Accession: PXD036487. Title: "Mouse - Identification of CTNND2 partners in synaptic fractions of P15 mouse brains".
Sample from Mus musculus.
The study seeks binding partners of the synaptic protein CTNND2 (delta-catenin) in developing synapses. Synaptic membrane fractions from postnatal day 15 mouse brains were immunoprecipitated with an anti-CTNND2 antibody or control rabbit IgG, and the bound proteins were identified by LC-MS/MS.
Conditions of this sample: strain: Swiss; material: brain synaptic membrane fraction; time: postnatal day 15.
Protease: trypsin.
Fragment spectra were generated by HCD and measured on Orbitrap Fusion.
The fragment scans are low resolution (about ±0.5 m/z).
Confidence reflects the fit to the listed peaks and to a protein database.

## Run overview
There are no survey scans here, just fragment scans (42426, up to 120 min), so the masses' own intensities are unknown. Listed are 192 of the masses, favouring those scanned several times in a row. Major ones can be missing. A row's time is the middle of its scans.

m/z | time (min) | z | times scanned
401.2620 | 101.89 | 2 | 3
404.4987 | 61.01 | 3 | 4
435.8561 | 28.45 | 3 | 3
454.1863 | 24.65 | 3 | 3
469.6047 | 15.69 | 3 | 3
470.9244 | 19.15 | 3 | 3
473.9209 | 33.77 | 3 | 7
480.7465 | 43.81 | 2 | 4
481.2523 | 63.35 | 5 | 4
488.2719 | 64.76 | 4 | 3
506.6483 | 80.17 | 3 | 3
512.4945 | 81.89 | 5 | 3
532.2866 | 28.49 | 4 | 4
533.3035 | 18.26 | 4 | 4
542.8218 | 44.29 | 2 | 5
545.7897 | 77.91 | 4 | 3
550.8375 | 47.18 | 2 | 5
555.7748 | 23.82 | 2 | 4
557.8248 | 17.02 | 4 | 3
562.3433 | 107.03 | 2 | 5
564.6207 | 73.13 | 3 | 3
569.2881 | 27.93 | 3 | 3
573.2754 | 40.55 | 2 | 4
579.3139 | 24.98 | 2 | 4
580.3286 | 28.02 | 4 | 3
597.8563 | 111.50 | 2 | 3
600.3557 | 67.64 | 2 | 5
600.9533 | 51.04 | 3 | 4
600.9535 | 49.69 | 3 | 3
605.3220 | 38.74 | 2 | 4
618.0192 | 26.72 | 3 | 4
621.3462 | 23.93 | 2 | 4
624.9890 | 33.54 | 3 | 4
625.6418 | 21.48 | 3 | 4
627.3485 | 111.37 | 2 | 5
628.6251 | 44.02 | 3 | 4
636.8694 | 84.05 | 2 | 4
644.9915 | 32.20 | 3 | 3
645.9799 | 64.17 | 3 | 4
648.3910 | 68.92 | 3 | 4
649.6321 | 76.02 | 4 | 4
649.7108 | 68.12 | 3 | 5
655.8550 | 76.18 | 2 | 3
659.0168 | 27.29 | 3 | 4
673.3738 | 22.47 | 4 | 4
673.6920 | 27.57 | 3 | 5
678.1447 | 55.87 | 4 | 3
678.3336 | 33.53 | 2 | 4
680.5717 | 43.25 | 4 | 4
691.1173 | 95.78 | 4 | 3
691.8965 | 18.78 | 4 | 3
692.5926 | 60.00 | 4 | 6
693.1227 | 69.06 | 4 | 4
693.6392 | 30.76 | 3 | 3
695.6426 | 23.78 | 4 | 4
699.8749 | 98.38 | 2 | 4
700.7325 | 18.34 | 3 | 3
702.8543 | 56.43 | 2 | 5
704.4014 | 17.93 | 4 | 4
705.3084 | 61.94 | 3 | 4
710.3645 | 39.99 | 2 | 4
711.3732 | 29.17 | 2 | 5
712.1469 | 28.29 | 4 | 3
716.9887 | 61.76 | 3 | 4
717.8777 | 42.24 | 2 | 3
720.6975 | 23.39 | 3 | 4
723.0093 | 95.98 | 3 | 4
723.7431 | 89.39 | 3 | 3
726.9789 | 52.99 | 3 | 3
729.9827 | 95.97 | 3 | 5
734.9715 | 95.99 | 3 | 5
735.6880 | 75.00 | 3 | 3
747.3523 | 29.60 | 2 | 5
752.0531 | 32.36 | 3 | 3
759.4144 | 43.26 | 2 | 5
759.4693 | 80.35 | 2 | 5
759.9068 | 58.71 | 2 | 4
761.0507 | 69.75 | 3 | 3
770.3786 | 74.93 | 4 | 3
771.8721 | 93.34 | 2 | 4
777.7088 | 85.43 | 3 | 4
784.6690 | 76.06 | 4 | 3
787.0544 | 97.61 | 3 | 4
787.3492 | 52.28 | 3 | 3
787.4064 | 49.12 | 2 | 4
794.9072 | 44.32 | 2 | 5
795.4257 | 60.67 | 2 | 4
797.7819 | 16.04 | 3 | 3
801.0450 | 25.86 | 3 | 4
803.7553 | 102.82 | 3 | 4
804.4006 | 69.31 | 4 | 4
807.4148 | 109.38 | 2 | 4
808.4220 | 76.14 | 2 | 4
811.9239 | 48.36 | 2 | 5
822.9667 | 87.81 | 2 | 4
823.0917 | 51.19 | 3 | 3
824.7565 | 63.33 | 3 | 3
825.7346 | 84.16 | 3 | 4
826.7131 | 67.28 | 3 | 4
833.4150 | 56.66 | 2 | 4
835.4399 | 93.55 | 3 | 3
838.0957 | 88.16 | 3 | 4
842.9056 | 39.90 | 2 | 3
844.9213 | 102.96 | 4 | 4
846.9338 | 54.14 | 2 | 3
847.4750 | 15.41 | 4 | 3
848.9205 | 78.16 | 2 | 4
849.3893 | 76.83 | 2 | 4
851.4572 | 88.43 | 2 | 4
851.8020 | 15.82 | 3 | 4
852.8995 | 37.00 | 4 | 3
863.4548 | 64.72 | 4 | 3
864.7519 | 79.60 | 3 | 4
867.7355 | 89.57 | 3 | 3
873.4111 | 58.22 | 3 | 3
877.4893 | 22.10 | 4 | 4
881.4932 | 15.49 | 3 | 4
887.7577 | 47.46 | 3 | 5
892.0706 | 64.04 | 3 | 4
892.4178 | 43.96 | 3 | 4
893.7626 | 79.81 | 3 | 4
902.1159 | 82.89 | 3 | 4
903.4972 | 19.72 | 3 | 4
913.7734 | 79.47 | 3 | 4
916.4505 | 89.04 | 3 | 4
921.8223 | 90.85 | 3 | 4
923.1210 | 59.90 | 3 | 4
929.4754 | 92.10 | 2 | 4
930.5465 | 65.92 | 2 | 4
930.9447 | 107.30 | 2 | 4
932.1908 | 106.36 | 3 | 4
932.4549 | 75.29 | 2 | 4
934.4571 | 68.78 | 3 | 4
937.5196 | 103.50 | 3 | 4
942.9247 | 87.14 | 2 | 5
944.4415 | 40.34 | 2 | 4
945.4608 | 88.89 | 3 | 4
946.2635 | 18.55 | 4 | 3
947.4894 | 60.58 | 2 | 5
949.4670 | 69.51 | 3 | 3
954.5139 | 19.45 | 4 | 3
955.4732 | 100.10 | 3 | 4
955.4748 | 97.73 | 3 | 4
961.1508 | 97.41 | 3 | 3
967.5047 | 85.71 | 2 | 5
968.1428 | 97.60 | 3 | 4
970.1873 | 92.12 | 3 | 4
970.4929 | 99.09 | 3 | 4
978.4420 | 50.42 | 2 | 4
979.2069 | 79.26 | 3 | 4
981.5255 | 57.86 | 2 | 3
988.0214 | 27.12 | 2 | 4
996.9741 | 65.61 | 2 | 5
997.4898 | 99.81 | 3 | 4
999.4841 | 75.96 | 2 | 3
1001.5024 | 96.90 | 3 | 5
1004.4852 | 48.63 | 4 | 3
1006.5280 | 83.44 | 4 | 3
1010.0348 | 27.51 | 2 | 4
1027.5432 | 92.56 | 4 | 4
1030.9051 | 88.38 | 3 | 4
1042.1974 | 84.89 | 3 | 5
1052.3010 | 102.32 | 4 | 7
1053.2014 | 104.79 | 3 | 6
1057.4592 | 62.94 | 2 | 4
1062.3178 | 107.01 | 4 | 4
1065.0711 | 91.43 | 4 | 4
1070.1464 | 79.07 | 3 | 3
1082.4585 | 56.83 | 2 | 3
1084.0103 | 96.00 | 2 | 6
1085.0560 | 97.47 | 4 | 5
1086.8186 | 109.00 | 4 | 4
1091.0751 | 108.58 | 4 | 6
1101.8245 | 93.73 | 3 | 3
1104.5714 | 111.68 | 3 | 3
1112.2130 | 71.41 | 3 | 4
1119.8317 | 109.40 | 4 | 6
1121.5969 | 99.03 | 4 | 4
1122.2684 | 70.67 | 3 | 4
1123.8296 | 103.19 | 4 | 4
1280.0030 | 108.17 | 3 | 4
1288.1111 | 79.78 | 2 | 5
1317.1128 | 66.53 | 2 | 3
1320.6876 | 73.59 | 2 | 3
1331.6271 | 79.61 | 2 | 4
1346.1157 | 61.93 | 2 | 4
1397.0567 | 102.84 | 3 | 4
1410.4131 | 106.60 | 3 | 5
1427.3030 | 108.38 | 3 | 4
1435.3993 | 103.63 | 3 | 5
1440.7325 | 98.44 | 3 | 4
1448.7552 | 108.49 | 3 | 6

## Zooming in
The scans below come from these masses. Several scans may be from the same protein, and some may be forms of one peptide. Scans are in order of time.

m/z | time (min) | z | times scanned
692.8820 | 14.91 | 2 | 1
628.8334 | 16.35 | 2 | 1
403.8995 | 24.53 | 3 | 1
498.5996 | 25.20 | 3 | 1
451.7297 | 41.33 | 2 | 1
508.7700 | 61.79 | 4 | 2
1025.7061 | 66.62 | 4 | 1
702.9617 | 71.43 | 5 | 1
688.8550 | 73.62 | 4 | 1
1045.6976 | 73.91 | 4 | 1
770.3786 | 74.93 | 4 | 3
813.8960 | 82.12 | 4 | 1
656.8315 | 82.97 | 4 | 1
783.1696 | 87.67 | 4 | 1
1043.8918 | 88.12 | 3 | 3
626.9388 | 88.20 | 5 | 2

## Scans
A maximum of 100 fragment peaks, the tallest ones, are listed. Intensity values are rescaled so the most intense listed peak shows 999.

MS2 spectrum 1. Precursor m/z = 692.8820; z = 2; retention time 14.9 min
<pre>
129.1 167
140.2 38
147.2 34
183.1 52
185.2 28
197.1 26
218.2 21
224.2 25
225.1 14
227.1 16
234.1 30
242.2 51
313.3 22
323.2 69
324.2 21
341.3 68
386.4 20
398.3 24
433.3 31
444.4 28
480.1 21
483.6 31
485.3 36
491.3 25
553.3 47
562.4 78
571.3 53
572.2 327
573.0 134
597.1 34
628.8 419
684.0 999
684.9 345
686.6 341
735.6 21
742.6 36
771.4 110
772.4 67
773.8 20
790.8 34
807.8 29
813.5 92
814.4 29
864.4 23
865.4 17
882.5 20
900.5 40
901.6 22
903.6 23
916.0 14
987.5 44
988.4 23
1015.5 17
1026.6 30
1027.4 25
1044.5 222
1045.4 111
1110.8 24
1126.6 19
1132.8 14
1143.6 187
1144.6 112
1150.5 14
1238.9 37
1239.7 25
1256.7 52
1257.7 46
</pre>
Explained peaks: 684.0 prec-H2O 2+ | 628.8 y12 2+ | 572.2 y5 | 1044.5 y10 | 1143.6 y11 | 129.1 y1-H2O | 1144.6 y11 isotope | 1045.4 y10 isotope | 771.4 y7 | 813.5 b8 | 323.2 b3-H2O | 341.3 b3 | 772.4 y7 isotope | 1256.7 y12 | 242.2 b2 | 1257.7 y12 isotope | 987.5 y9 | 900.5 y8 | 742.6 b7 | 485.3 b5 | 147.2 y1 | 814.4 b8 isotope | 224.2 b2-H2O | 398.3 b4 | 988.4 y9 isotope | 901.6 y8 isotope | 313.3 a3 | 386.4 y7 2+ | 1126.6 y11-NH3
Proposed sequence: KLVGSEQAPGRDK
Estimated probability: 99%
Also possible: none
Protein: Rab-like protein 6 (Rabl6, Q5U3K5)

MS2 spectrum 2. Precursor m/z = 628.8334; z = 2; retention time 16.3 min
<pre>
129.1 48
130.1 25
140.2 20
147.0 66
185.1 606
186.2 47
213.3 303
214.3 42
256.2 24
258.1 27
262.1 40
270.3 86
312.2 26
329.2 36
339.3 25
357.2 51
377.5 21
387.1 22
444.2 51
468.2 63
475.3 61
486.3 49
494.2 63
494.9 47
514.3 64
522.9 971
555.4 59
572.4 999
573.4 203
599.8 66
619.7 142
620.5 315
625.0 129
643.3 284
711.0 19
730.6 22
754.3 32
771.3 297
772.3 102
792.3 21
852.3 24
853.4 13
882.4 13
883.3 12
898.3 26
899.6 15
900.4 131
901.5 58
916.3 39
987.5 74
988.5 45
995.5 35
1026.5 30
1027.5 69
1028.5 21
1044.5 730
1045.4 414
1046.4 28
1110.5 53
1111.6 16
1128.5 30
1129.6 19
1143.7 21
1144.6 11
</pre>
Relative to scan 1, the neutral mass is about 128.10 Da lighter. Recurring here: scan 1's y1, y5, y7, y8, y9, y10 and y11. Shifted by that mass: that scan's b3 to 213.3 (b2 here), b4 to 270.3 (b3 here), b5 to 357.2 (b4 here).
Explained peaks: 572.4 y5 | 522.9 y10 2+ | 1044.5 y10 | 185.1 a2 | 1045.4 y10 isotope | 213.3 b2 | 771.3 y7 | 643.3 y6 | 573.4 y5 isotope | 619.7 prec-H2O 2+ | 900.4 y8 | 772.3 y7 isotope | 270.3 b3 | 987.5 y9 | 1027.5 y10-NH3 | 147.0 y1 | 494.2 y9 2+ | 468.2 b5-H2O | 475.3 y4 | 555.4 y5-NH3 | 901.5 y8 isotope | 1110.5 b11 | 357.2 b4 | 486.3 b5 | 129.1 y1-H2O | 988.5 y9 isotope | 262.1 y2 | 329.2 a4 | 995.5 b10 | 1026.5 y10-H2O | 339.3 b4-H2O | 1143.7 y11 | 1028.5 y10-NH3 isotope | 1111.6 b11 isotope | 1144.6 y11 isotope
Proposed sequence: LVGSEQAPGRDK
Estimated probability: 99%
Also possible: none
Protein: Rab-like protein 6 (Rabl6, Q5U3K5)

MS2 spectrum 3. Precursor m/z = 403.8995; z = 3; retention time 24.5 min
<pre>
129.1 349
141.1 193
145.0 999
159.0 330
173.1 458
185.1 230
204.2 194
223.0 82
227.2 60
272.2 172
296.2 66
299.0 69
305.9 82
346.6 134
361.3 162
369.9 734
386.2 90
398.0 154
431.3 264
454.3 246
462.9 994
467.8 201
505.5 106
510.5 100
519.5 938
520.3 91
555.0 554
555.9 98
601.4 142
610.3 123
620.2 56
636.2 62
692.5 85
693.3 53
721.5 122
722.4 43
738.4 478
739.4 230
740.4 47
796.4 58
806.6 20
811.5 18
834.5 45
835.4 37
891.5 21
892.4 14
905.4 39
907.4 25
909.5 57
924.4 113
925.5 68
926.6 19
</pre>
Explained peaks: 145.0 a2 | 462.9 y7 2+ | 519.5 y8 2+ | 369.9 y6 2+ | 555.0 y9 2+ | 738.4 y6 | 173.1 b2 | 129.1 y1-H2O | 159.0 imm W | 739.4 y6 isotope | 204.2 y2 | 398.0 prec-H2O 3+ | 601.4 y5 | 346.6 y8 3+ | 924.4 y7 | 223.0 y4 2+ | 925.5 y7 isotope | 296.2 b5-H2O 2+ | 907.4 y7-NH3
Proposed sequence: TALWHRLQGK
Estimated probability: 99%
Also possible: none
Protein: Rab-like protein 6 (Rabl6, Q5U3K5)

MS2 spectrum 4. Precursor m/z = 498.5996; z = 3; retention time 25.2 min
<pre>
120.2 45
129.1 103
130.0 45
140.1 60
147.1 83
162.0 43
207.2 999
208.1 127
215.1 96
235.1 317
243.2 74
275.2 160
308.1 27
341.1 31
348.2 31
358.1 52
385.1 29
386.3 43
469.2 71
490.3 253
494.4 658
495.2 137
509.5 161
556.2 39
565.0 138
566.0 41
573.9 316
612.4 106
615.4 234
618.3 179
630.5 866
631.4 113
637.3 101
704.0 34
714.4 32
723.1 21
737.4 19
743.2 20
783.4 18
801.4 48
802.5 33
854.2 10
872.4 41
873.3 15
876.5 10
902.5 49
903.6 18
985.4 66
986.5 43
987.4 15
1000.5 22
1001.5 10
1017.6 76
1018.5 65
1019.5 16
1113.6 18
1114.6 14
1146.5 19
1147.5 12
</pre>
Explained peaks: 207.2 a2 | 630.5 y11 2+ | 235.1 b2 | 573.9 y10 2+ | 615.4 y5 | 509.5 y9 2+ | 275.2 y2 | 565.0 y10-H2O 2+ | 129.1 y1-H2O | 147.1 y1 | 1017.6 y9 | 902.5 y8 | 801.4 y7 | 120.2 imm F | 704.0 y12 2+ | 714.4 y6 | 348.2 b3 | 1000.5 y9-NH3 | 1146.5 y10 | 903.6 y8 isotope | 1147.5 y10 isotope | 1001.5 y9-NH3 isotope
Proposed sequence: SFLEDTSVPKDKK
Estimated probability: 99%
Also possible: none
Protein: Rab-like protein 6 (Rabl6, Q5U3K5)

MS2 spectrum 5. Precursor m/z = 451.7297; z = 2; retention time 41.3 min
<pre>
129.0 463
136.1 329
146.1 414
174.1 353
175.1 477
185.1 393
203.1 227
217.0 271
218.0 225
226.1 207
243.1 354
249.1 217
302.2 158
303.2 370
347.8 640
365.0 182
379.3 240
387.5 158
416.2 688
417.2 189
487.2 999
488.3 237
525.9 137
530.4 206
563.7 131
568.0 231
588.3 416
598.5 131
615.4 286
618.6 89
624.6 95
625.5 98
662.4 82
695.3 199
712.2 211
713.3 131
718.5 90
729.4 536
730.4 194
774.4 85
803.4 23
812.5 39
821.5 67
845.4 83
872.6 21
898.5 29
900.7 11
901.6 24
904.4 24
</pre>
Explained peaks: 487.2 y4 or b4 | 416.2 b3 or y3 | 729.4 y6 | 175.1 y1 | 146.1 a1 | 303.2 y2 | 174.1 b1 | 615.4 y5 | 730.4 y6 isotope
Proposed sequence: [+42.0106]-MNQALQR
Estimated probability: 98%
Also possible: none
Protein: Rab-like protein 6 (Rabl6, Q5U3K5)

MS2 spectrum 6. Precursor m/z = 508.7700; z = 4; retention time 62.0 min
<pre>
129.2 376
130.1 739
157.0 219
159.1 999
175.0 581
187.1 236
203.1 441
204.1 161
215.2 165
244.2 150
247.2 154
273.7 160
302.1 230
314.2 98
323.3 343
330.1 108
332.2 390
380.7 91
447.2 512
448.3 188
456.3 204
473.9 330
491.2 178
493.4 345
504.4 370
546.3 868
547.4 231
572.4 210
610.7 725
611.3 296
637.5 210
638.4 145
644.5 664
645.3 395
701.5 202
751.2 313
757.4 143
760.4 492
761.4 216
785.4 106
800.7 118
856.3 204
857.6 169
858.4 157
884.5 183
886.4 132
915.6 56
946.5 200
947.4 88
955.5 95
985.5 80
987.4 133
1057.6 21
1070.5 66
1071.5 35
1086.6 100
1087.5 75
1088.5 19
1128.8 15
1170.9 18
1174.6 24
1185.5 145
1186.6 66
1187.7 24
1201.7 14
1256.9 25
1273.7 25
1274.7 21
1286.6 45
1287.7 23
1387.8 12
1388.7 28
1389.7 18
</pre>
Explained peaks: 159.1 imm W | 546.3 y5 | 610.7 y16 3+ or b16 3+ | 644.5 y17 3+ | 175.0 a2 | 447.2 y4 | 760.4 y7 | 203.1 b2 | 645.3 y6 | 332.2 y3 | 129.2 y1-H2O | 504.4 prec-H2O 4+ | 323.3 y6 2+ | 473.9 y8 2+ | 751.2 y13 2+ | 187.1 y2-NH3 | 547.4 y5 isotope | 761.4 y7 isotope | 637.5 y11 2+ | 572.4 y15 3+ | 701.5 y12 2+ | 946.5 y8 | 448.3 y4 isotope | 204.1 y2 | 273.7 y5 2+ | 987.4 b9 | 800.7 y14 2+ | 1086.6 b10 | 314.2 y3-H2O | 380.7 y7 2+ or b7 2+ | 947.4 y8 isotope | 1087.5 b10 isotope | 915.6 y16 2+ | 1273.7 y11 | 1174.6 y10 | 1274.7 y11 isotope
Proposed sequence: TTDDVVKVEVWDVVDKGK
Estimated probability: 99%
Also possible: none
Protein: Rab-like protein 6 (Rabl6, Q5U3K5)

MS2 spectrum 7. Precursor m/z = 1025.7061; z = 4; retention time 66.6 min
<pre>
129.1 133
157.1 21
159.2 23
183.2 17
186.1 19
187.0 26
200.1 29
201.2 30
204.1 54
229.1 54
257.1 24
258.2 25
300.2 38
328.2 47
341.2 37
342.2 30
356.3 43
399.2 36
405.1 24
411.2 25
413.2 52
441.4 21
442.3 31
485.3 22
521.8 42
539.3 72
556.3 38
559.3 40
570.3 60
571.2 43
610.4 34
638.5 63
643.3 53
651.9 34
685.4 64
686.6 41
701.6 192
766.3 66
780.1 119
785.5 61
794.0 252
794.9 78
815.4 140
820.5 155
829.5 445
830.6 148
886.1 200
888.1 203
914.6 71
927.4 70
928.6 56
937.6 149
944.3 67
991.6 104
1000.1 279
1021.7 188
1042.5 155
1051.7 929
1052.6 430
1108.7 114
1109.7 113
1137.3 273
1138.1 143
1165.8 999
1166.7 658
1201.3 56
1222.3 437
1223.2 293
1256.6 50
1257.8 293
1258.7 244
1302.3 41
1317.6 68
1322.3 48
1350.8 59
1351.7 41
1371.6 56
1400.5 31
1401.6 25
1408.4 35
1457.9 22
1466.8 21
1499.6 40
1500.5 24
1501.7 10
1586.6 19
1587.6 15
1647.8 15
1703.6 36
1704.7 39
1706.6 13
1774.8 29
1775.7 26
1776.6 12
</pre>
Explained peaks: 1165.8 y22 2+ | 1051.7 y19 2+ | 829.5 b17 2+ | 1222.3 y23 2+ | 1257.8 y24 2+ | 1000.1 b21 2+ | 1137.3 y21 2+ | 794.0 b16 2+ | 888.1 y16 2+ | 886.1 b18 2+ | 1042.5 y9 | 820.5 b17-H2O 2+ | 937.6 y17 2+ | 815.4 y23 3+ | 129.1 a2 or y1-H2O | 1108.7 y20 2+ | 914.6 b19 2+ | 927.4 y8 | 766.3 b8 | 685.4 y6 | 638.5 b7 | 570.3 y5 | 1350.8 y26 2+ | 1371.6 y12 | 204.1 y2 | 643.3 b13 2+ | 413.2 b5 | 1256.6 y11 | 1322.3 y25 2+ | 356.3 b4 | 521.8 y9 2+ | 1499.6 y13 | 1704.7 y15 isotope | 341.2 y3 | 1703.6 y15 | 1408.4 y27 2+ | 1400.5 b14 | 442.3 y4 | 200.1 a3 | 1774.8 y16 | 1775.7 y16 isotope | 187.0 y2-NH3 | 1401.6 b14 isotope | 1500.5 y13 isotope | 441.4 b9 2+ | 157.1 b2 | 186.1 y2-H2O | 1586.6 b16 | 1587.6 b16 isotope
Proposed sequence: VGAKGPQQDSDSDDGEALGGNPMVAGFQDDVDIEDQTHGK
Estimated probability: 99%
Also possible: none
Protein: Rab-like protein 6 (Rabl6, Q5U3K5)

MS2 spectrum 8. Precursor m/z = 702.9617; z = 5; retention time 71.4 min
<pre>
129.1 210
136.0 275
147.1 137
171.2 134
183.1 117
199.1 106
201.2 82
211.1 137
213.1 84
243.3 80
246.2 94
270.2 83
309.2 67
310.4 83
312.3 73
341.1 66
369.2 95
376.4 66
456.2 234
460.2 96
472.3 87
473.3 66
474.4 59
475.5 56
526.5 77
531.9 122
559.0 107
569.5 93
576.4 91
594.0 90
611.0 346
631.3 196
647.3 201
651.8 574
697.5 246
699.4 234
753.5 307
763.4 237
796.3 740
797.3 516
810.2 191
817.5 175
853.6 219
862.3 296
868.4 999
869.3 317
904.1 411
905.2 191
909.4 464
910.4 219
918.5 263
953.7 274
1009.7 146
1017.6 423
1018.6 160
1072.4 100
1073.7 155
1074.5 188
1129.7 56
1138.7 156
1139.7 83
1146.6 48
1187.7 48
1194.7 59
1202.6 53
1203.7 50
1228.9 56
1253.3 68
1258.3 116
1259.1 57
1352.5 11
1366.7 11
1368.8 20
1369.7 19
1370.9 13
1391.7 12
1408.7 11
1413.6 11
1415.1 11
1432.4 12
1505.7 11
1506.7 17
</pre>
Explained peaks: 868.4 y22 3+ | 796.3 b6 | 909.4 b7 | 1017.6 y17 2+ | 904.1 y15 2+ | 753.5 y12 2+ | 136.0 imm Y | 953.7 y16 2+ | 699.4 prec-H2O 5+ | 853.6 y14 2+ | 910.4 b7 isotope | 129.1 y1-H2O | 810.2 y13 2+ | 1074.5 y18 2+ | 1138.7 y19 2+ | 147.1 y1 | 1072.4 b18 2+ | 460.2 y4 | 246.2 y2 | 569.5 y14 3+ | 1253.3 y21 2+ | 1129.7 y19-H2O 2+ | 1202.6 y20 2+ | 1505.7 y12
Proposed sequence: KFVEEYIPTQEIQVTSIHWNYKTTDDVVK
Estimated probability: 99%
Also possible: none
Protein: Rab-like protein 6 (Rabl6, Q5U3K5)

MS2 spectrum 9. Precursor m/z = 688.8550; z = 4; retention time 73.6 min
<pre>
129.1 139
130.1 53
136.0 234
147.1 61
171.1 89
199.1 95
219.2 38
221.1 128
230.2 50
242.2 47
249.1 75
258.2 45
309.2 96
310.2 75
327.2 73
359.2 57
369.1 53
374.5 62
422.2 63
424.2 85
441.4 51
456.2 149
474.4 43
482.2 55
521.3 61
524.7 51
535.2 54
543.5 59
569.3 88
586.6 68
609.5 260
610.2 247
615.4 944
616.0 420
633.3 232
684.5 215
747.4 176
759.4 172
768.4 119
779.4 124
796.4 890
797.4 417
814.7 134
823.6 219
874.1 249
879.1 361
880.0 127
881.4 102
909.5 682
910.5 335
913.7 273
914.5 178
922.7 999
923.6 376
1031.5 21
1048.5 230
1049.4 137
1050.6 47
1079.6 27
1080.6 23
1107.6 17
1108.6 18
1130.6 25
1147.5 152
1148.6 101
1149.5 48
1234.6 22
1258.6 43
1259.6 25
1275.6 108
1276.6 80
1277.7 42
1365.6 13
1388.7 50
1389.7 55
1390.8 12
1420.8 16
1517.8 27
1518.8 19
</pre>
Compared with scan 8, the neutral mass is about 758.38 Da lighter. Shared peaks include scan 8's b6, b7 and y1. Moved by the same mass, divided by the ion's charge: that scan's y12 to 747.4 (y5 here), y14 2+ to 474.4 (y7 2+ here), y15 2+ to 524.7 (y8 2+ here), y19 2+ to 759.4 (y12 2+ here), y20 2+ to 823.6 (y13 2+ here).
Explained peaks: 922.7 y15 2+ | 615.4 y15 3+ | 796.4 b6 | 909.5 b7 | 797.4 b6 isotope | 910.5 b7 isotope | 913.7 y15-H2O 2+ | 874.1 y14 2+ | 610.2 y4 | 136.0 imm Y | 633.3 b5 | 1048.5 y8 | 823.6 y13 2+ | 684.5 prec-H2O 4+ | 747.4 y5 | 759.4 y12 2+ | 1147.5 y9 | 129.1 y1-H2O | 1049.4 y8 isotope | 779.4 b6-NH3 | 768.4 a6 | 1275.6 y10 | 881.4 a7 | 1148.6 y9 isotope | 424.2 y3 | 1276.6 y10 isotope | 147.1 y1 | 1389.7 y11 isotope | 524.7 y8 2+ | 1388.7 y11 | 258.2 b2-H2O | 474.4 y7 2+ | 1258.6 y10-NH3 | 1079.6 a9 | 1517.8 y12 | 1130.6 y9-NH3 | 1259.6 y10-NH3 isotope | 1031.5 y8-NH3 | 1518.8 y12 isotope | 1107.6 b9
Proposed sequence: KFVEEYIPTQEIQVTSIHWNYK
Estimated probability: 99%
Also possible: none
Protein: Rab-like protein 6 (Rabl6, Q5U3K5)

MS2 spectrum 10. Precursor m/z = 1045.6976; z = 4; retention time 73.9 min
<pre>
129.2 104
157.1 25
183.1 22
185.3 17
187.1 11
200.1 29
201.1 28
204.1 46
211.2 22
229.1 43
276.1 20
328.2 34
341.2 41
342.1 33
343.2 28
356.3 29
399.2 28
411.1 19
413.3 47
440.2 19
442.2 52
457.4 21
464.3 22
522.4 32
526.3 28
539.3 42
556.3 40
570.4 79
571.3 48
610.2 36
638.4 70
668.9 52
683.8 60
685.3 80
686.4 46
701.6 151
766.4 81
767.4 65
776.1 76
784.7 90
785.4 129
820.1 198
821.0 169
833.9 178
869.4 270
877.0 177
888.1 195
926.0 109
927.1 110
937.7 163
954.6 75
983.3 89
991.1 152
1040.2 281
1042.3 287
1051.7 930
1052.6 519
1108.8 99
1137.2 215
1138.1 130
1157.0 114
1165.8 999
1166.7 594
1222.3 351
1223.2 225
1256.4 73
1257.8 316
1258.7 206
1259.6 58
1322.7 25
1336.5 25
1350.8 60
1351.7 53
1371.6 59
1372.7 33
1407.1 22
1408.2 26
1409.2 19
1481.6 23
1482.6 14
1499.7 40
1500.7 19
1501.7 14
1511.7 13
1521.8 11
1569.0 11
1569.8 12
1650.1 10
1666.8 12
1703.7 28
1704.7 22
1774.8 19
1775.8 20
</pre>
Relative to scan 7, the neutral mass is about 79.97 Da heavier. Recurring here: scan 7's y19 2+, y20 2+, y21 2+, y22 2+, y23 2+, y24 2+, y26 2+ and y27 2+. Moved by the same mass, divided by the ion's charge: scan 7's b16 2+ to 833.9, b17 2+ to 869.4, b18 2+ to 926.0, b19 2+ to 954.6, b21 2+ to 1040.2.
Explained peaks: 1165.8 y22 2+ | 1051.7 y19 2+ | 1222.3 y23 2+ | 1257.8 y24 2+ | 1042.3 y9 | 1040.2 b21 2+ | 869.4 b17 2+ | 1137.2 y21 2+ | 888.1 y16 2+ | 833.9 b16 2+ | 877.0 b18-H3PO4 2+ | 937.7 y17 2+ | 991.1 b21-H3PO4 2+ | 926.0 b18 2+ | 129.2 a2 or y1-H2O | 1108.8 y20 2+ | 784.7 b16-H3PO4 2+ | 983.3 b20 2+ | 766.4 b8 | 685.3 y6 | 570.4 y5 | 954.6 b19 2+ | 1256.4 y11 | 638.4 b7 | 1350.8 y26 2+ | 1371.6 y12 | 442.2 y4 | 413.3 b5 | 204.1 y2 | 341.2 y3 | 1499.7 y13 | 1372.7 y12 isotope | 356.3 b4 | 200.1 a3 | 1703.7 y15 | 1408.2 y27 2+ | 157.1 b2 | 1481.6 y13-H2O | 1704.7 y15 isotope | 464.3 y8 2+ | 1775.8 y16 isotope | 1500.7 y13 isotope | 1774.8 y16 | 1482.6 y13-H2O isotope
Proposed sequence: VGAKGPQQDS[+79.9663]DSDDGEALGGNPMVAGFQDDVDIEDQTHGK
Estimated probability: 50%
Also possible: VGAKGPQQDSDS[+79.9663]DDGEALGGNPMVAGFQDDVDIEDQTHGK, probability 45%
Protein: Rab-like protein 6 (Rabl6, Q5U3K5)

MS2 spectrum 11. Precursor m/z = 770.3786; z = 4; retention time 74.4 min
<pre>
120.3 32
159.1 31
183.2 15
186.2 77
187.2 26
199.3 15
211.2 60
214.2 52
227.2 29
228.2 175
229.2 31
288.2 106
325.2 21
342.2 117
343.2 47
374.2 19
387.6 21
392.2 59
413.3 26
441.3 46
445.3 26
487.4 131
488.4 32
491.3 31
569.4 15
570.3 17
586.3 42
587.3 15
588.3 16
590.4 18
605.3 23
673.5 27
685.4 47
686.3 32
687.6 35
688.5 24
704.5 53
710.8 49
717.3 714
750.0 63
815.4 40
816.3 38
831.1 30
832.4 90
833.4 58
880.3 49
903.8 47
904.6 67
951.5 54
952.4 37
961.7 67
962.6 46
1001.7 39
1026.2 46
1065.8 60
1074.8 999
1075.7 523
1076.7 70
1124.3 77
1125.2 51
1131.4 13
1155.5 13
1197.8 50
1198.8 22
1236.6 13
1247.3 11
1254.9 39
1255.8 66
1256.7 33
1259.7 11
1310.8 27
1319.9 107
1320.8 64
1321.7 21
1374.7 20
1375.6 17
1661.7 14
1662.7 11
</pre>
Explained peaks: 1074.8 y19 2+ | 228.2 b2 | 487.4 y4 | 342.2 b3 | 1319.9 y23 2+ | 832.4 b7 | 1124.3 y20 2+ | 961.7 y17 2+ | 211.2 b2-NH3 | 833.4 b7 isotope | 1197.8 y21 2+ | 685.4 b6 | 441.3 b4 | 1026.2 y18 2+ | 586.3 y5 | 815.4 b7-NH3 | 488.4 y4 isotope | 120.3 imm F | 673.5 y6 | 413.3 a4 | 445.3 y8 2+ | 325.2 b3-NH3 | 570.3 b5 | 587.3 y5 isotope
Proposed sequence: VQNVEDFVPEDGLDRSFLEDTSVPKDK
Estimated probability: 99%
Also possible: none
Protein: Rab-like protein 6 (Rabl6, Q5U3K5)

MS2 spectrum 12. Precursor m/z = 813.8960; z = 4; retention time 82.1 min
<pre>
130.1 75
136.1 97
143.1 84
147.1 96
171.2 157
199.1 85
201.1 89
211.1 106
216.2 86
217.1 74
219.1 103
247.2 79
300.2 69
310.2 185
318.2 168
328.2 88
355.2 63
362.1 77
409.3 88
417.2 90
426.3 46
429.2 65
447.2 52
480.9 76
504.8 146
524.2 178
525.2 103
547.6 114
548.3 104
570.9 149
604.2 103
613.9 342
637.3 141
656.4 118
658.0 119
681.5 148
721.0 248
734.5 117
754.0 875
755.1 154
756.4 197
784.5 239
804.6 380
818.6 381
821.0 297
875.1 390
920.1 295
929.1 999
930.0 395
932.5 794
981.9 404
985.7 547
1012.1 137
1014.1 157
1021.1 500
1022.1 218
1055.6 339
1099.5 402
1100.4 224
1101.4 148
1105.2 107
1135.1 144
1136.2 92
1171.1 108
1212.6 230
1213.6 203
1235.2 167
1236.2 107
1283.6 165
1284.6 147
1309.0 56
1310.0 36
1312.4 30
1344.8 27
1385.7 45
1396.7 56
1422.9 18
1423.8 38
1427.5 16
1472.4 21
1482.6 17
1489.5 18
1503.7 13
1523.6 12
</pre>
Explained peaks: 929.1 b17 2+ | 985.7 b18 2+ | 1021.1 b19 2+ | 981.9 b27 3+ | 1099.5 y9 | 821.0 b15 2+ | 920.1 b17-H2O 2+ | 721.0 b13 2+ | 784.5 y6 | 1212.6 y10 | 1100.4 y9 isotope | 1213.6 y10 isotope | 756.4 b14 2+ | 310.2 y2 | 524.2 y4 | 1235.2 b23 2+ | 1283.6 y11 | 1014.1 y27 3+ | 1284.6 y11 isotope | 504.8 b14 3+ | 1135.1 b21 2+ | 637.3 y5 | 1012.1 b19-H2O 2+ | 656.4 b12 2+ | 136.1 imm Y | 147.1 y1 | 409.3 y3 | 130.1 y1-NH3 | 429.2 b8 2+ | 1396.7 y12 | 1472.4 b27 2+
Proposed sequence: RGDGLKTENDPQEAESELALDAEFLDVYK
Estimated probability: 99%
Also possible: none
Protein: Rab-like protein 6 (Rabl6, Q5U3K5)

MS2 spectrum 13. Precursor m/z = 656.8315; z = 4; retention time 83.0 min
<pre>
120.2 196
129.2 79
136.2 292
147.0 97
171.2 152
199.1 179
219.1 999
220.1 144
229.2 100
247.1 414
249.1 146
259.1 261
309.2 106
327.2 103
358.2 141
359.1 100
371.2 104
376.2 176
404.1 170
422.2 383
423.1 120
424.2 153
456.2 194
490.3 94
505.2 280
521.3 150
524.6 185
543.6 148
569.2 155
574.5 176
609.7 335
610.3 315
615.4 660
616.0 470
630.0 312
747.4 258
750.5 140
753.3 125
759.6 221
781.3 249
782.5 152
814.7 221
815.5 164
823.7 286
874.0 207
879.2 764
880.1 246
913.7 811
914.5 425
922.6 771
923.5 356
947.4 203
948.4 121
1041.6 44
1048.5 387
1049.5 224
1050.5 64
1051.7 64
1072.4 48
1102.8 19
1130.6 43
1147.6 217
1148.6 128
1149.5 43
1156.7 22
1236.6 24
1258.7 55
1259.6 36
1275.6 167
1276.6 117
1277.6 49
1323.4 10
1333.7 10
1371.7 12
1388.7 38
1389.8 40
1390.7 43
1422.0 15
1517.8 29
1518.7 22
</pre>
Relative to scan 9, this peptide measures about 128.09 Da lighter. Recurring here: that scan's y9, y10, y11, y12, y12 2+, y13 2+, y15 2+ and y15 3+. Shifted by that mass: scan 9's b5 to 505.2 (b4 here), b7 to 781.3 (b6 here).
Explained peaks: 219.1 a2 | 913.7 y15-H2O 2+ | 922.6 y15 2+ | 615.4 y15 3+ | 247.1 b2 | 1048.5 y8 | 609.7 b10-H2O 2+ or y15-H2O 3+ | 610.3 y4 | 136.2 imm Y | 823.7 y13 2+ | 505.2 b4 | 747.4 y5 | 781.3 b6 | 1049.5 y8 isotope | 759.6 y12 2+ | 1147.6 y9 | 874.0 y14 2+ or b15-H2O 2+ | 947.4 y7 | 376.2 b3 | 574.5 y9 2+ | 1275.6 y10 | 424.2 y3 | 782.5 b6 isotope | 358.2 b3-H2O | 750.5 y12-H2O 2+ or y18 3+ | 1148.6 y9 isotope | 753.3 a6 | 948.4 y7 isotope | 1276.6 y10 isotope | 229.2 b2-H2O | 147.0 y1 | 490.3 b8 2+ | 129.2 y1-H2O | 1051.7 y17-H2O 2+ | 1258.7 y10-NH3 | 1130.6 y9-NH3 | 1389.8 y11 isotope | 1388.7 y11 | 1259.6 y10-NH3 isotope | 1517.8 y12 | 1236.6 b10 | 1518.7 y12 isotope
Proposed sequence: FVEEYIPTQEIQVTSIHWNYK
Estimated probability: 99%
Also possible: none
Protein: Rab-like protein 6 (Rabl6, Q5U3K5)

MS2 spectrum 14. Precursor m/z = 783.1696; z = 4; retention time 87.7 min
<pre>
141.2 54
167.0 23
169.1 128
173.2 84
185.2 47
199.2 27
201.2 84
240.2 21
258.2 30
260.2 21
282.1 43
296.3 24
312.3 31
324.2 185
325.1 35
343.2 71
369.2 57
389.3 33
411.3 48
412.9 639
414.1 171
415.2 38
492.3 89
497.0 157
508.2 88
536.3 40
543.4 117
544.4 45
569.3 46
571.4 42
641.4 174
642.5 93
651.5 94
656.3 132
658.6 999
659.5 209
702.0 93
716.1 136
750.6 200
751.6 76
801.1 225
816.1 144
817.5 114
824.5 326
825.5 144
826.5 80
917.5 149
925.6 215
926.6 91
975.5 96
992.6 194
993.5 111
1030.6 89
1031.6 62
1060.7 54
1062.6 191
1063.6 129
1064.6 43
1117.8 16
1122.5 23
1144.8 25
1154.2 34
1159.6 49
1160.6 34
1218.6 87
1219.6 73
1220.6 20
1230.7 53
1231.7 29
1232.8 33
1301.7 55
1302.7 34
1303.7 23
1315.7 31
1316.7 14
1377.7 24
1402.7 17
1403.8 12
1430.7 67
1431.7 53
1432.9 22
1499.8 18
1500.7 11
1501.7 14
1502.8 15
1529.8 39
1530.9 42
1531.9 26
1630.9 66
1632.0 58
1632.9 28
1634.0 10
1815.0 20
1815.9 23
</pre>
Explained peaks: 658.6 y13 2+ | 412.9 y8 2+ | 824.5 y8 | 801.1 y16 2+ | 750.6 y15 2+ | 992.6 y10 | 1062.6 b10 | 497.0 y10 2+ | 825.5 y8 isotope | 816.1 b16 2+ | 716.1 b14 2+ | 656.3 y6 | 1063.6 b10 isotope | 543.4 y5 | 817.5 b7 | 993.5 y10 isotope | 975.5 b9 | 651.5 b13 2+ | 702.0 y14 2+ | 1218.6 y12 | 173.2 a2 | 201.2 b2 | 1219.6 y12 isotope | 343.2 y3 | 1430.7 b14 | 1630.9 b16 | 1632.0 b16 isotope | 1301.7 b13 | 1060.7 b21-H2O 2+ | 1431.7 b14 isotope | 1159.6 b11 | 544.4 y5 isotope | 1530.9 b15 isotope | 1529.8 b15 | 1160.6 b11 isotope | 1302.7 b13 isotope | 1315.7 y13 | 296.3 b3-H2O | 1815.9 b18 isotope | 1815.0 b18 | 1499.8 y15 | 1402.7 y14 | 1316.7 y13 isotope | 1403.8 y14 isotope | 1500.7 y15 isotope
Proposed sequence: SIISRLFGTSPAAEVTPSPPEPAPALEAPAR
Estimated probability: 99%
Also possible: none
Protein: Rab-like protein 6 (Rabl6, Q5U3K5)

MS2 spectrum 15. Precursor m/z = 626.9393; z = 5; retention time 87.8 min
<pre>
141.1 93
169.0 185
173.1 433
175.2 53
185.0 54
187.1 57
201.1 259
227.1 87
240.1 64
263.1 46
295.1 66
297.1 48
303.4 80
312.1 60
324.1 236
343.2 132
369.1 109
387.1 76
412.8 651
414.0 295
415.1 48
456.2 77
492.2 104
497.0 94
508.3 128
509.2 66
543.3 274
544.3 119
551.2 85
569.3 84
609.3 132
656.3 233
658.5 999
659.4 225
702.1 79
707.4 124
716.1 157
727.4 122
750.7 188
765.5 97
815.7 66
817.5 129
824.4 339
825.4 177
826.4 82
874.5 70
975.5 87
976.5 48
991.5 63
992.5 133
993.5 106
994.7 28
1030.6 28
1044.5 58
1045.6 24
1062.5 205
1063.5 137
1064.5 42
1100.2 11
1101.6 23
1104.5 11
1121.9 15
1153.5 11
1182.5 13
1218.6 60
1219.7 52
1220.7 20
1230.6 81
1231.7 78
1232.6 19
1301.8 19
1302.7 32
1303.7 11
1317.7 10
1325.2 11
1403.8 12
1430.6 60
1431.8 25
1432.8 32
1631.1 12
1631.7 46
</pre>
Explained peaks: 658.5 y13 2+ | 412.8 y8 2+ | 173.1 a2 | 824.4 y8 | 543.3 y5 | 201.1 b2 | 656.3 y6 | 1062.5 b10 | 750.7 y15 2+ | 825.4 y8 isotope | 716.1 b14 2+ | 1063.5 b10 isotope | 992.5 y10 | 343.2 y3 | 817.5 b7 | 727.4 y7 | 544.3 y5 isotope | 993.5 y10 isotope | 765.5 b15 2+ | 497.0 y10 2+ | 975.5 b9 | 1230.6 b12 or y25 2+ | 874.5 b8 | 1430.6 b14 | 1218.6 y12 | 1044.5 b10-H2O | 175.2 y1 | 1219.7 y12 isotope | 976.5 b9 isotope | 1431.8 b14 isotope | 1301.8 b13
Proposed sequence: SIISRLFGTSPAAEVTPSPPEPAPALEAPAR as its M+1 isotope
Estimated probability: 99%
Also possible: none
Protein: Rab-like protein 6 (Rabl6, Q5U3K5)

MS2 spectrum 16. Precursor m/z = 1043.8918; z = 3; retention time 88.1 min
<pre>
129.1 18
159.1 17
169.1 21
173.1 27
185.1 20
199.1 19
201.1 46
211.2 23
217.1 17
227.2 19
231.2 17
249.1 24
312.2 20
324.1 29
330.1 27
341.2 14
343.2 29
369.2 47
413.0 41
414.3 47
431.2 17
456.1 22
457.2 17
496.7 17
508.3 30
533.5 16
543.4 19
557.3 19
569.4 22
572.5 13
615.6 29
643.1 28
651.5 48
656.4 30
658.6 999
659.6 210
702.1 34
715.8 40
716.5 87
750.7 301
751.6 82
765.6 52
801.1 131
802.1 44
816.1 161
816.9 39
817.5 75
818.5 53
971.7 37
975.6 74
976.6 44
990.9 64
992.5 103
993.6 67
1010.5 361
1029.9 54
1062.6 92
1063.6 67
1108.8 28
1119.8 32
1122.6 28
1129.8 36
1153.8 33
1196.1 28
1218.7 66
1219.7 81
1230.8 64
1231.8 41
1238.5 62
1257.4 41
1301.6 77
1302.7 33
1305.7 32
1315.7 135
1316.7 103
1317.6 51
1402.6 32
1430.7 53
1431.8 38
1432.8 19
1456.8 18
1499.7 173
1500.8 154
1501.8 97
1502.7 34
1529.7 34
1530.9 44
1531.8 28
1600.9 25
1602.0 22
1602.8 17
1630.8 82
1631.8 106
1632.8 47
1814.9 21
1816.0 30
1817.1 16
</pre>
The same neutral mass as scan 14, at another charge and at about the same time. Recurring here: scan 14's y10, y12, y13, y13 2+, y14, y15, y15 2+ and y16 2+.
Explained peaks: 658.6 y13 2+ | 750.7 y15 2+ | 1499.7 y15 | 816.1 b16 2+ | 1500.8 y15 isotope | 1315.7 y13 | 801.1 y16 2+ | 992.5 y10 | 1316.7 y13 isotope | 1062.6 b10 | 1630.8 b16 | 1301.6 b13 | 817.5 b7 | 975.6 b9 | 1063.6 b10 isotope | 993.6 y10 isotope | 1218.7 y12 | 1430.7 b14 | 765.6 b15 2+ | 651.5 b13 2+ | 414.3 y4 | 201.1 b2 | 976.6 b9 isotope | 715.8 b14 2+ | 1431.8 b14 isotope | 1529.7 b15 | 1153.8 b23 2+ | 1302.7 b13 isotope | 1402.6 y14 | 656.4 y6 | 343.2 y3 | 173.1 a2 | 1600.9 y16 | 1602.0 y16 isotope | 1814.9 b18 | 557.3 b5
Proposed sequence: SIISRLFGTSPAAEVTPSPPEPAPALEAPAR
Estimated probability: 99%
Also possible: none
Protein: Rab-like protein 6 (Rabl6, Q5U3K5)

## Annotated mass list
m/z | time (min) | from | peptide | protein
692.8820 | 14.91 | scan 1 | KLVGSEQAPGRDK | Rabl6
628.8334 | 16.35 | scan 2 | LVGSEQAPGRDK | Rabl6
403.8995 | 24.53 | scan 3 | TALWHRLQGK | Rabl6
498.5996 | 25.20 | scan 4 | SFLEDTSVPKDKK | Rabl6
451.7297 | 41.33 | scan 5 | [+42.0106]-MNQALQR | Rabl6
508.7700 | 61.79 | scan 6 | TTDDVVKVEVWDVVDKGK | Rabl6
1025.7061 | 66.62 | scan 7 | VGAKGPQQDSDSDDGEALGGNPMVAGFQDDVDIEDQTHGK | Rabl6
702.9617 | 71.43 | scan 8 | KFVEEYIPTQEIQVTSIHWNYKTTDDVVK | Rabl6
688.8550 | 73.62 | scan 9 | KFVEEYIPTQEIQVTSIHWNYK | Rabl6
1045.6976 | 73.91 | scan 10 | VGAKGPQQDS[+79.9663]DSDDGEALGGNPMVAGFQDDVDIEDQTHGK (site uncertain) | Rabl6
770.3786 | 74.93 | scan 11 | VQNVEDFVPEDGLDRSFLEDTSVPKDK | Rabl6
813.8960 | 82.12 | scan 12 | RGDGLKTENDPQEAESELALDAEFLDVYK | Rabl6
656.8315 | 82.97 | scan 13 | FVEEYIPTQEIQVTSIHWNYK | Rabl6
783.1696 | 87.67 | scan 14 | SIISRLFGTSPAAEVTPSPPEPAPALEAPAR | Rabl6
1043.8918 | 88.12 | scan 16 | SIISRLFGTSPAAEVTPSPPEPAPALEAPAR | Rabl6
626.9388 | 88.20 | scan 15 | SIISRLFGTSPAAEVTPSPPEPAPALEAPAR as its M+1 isotope | Rabl6

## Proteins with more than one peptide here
- Scans 1, 2, 3, 4, 5, 6, 7, 8, 9, 10, 11, 12, 13, 14, 15 and 16: 13 peptides of Rab-like protein 6 (Rabl6, Q5U3K5). These scans cover residues 7-19, 28-34, 57-106, 110-138 and 368-466 of its 725 residues.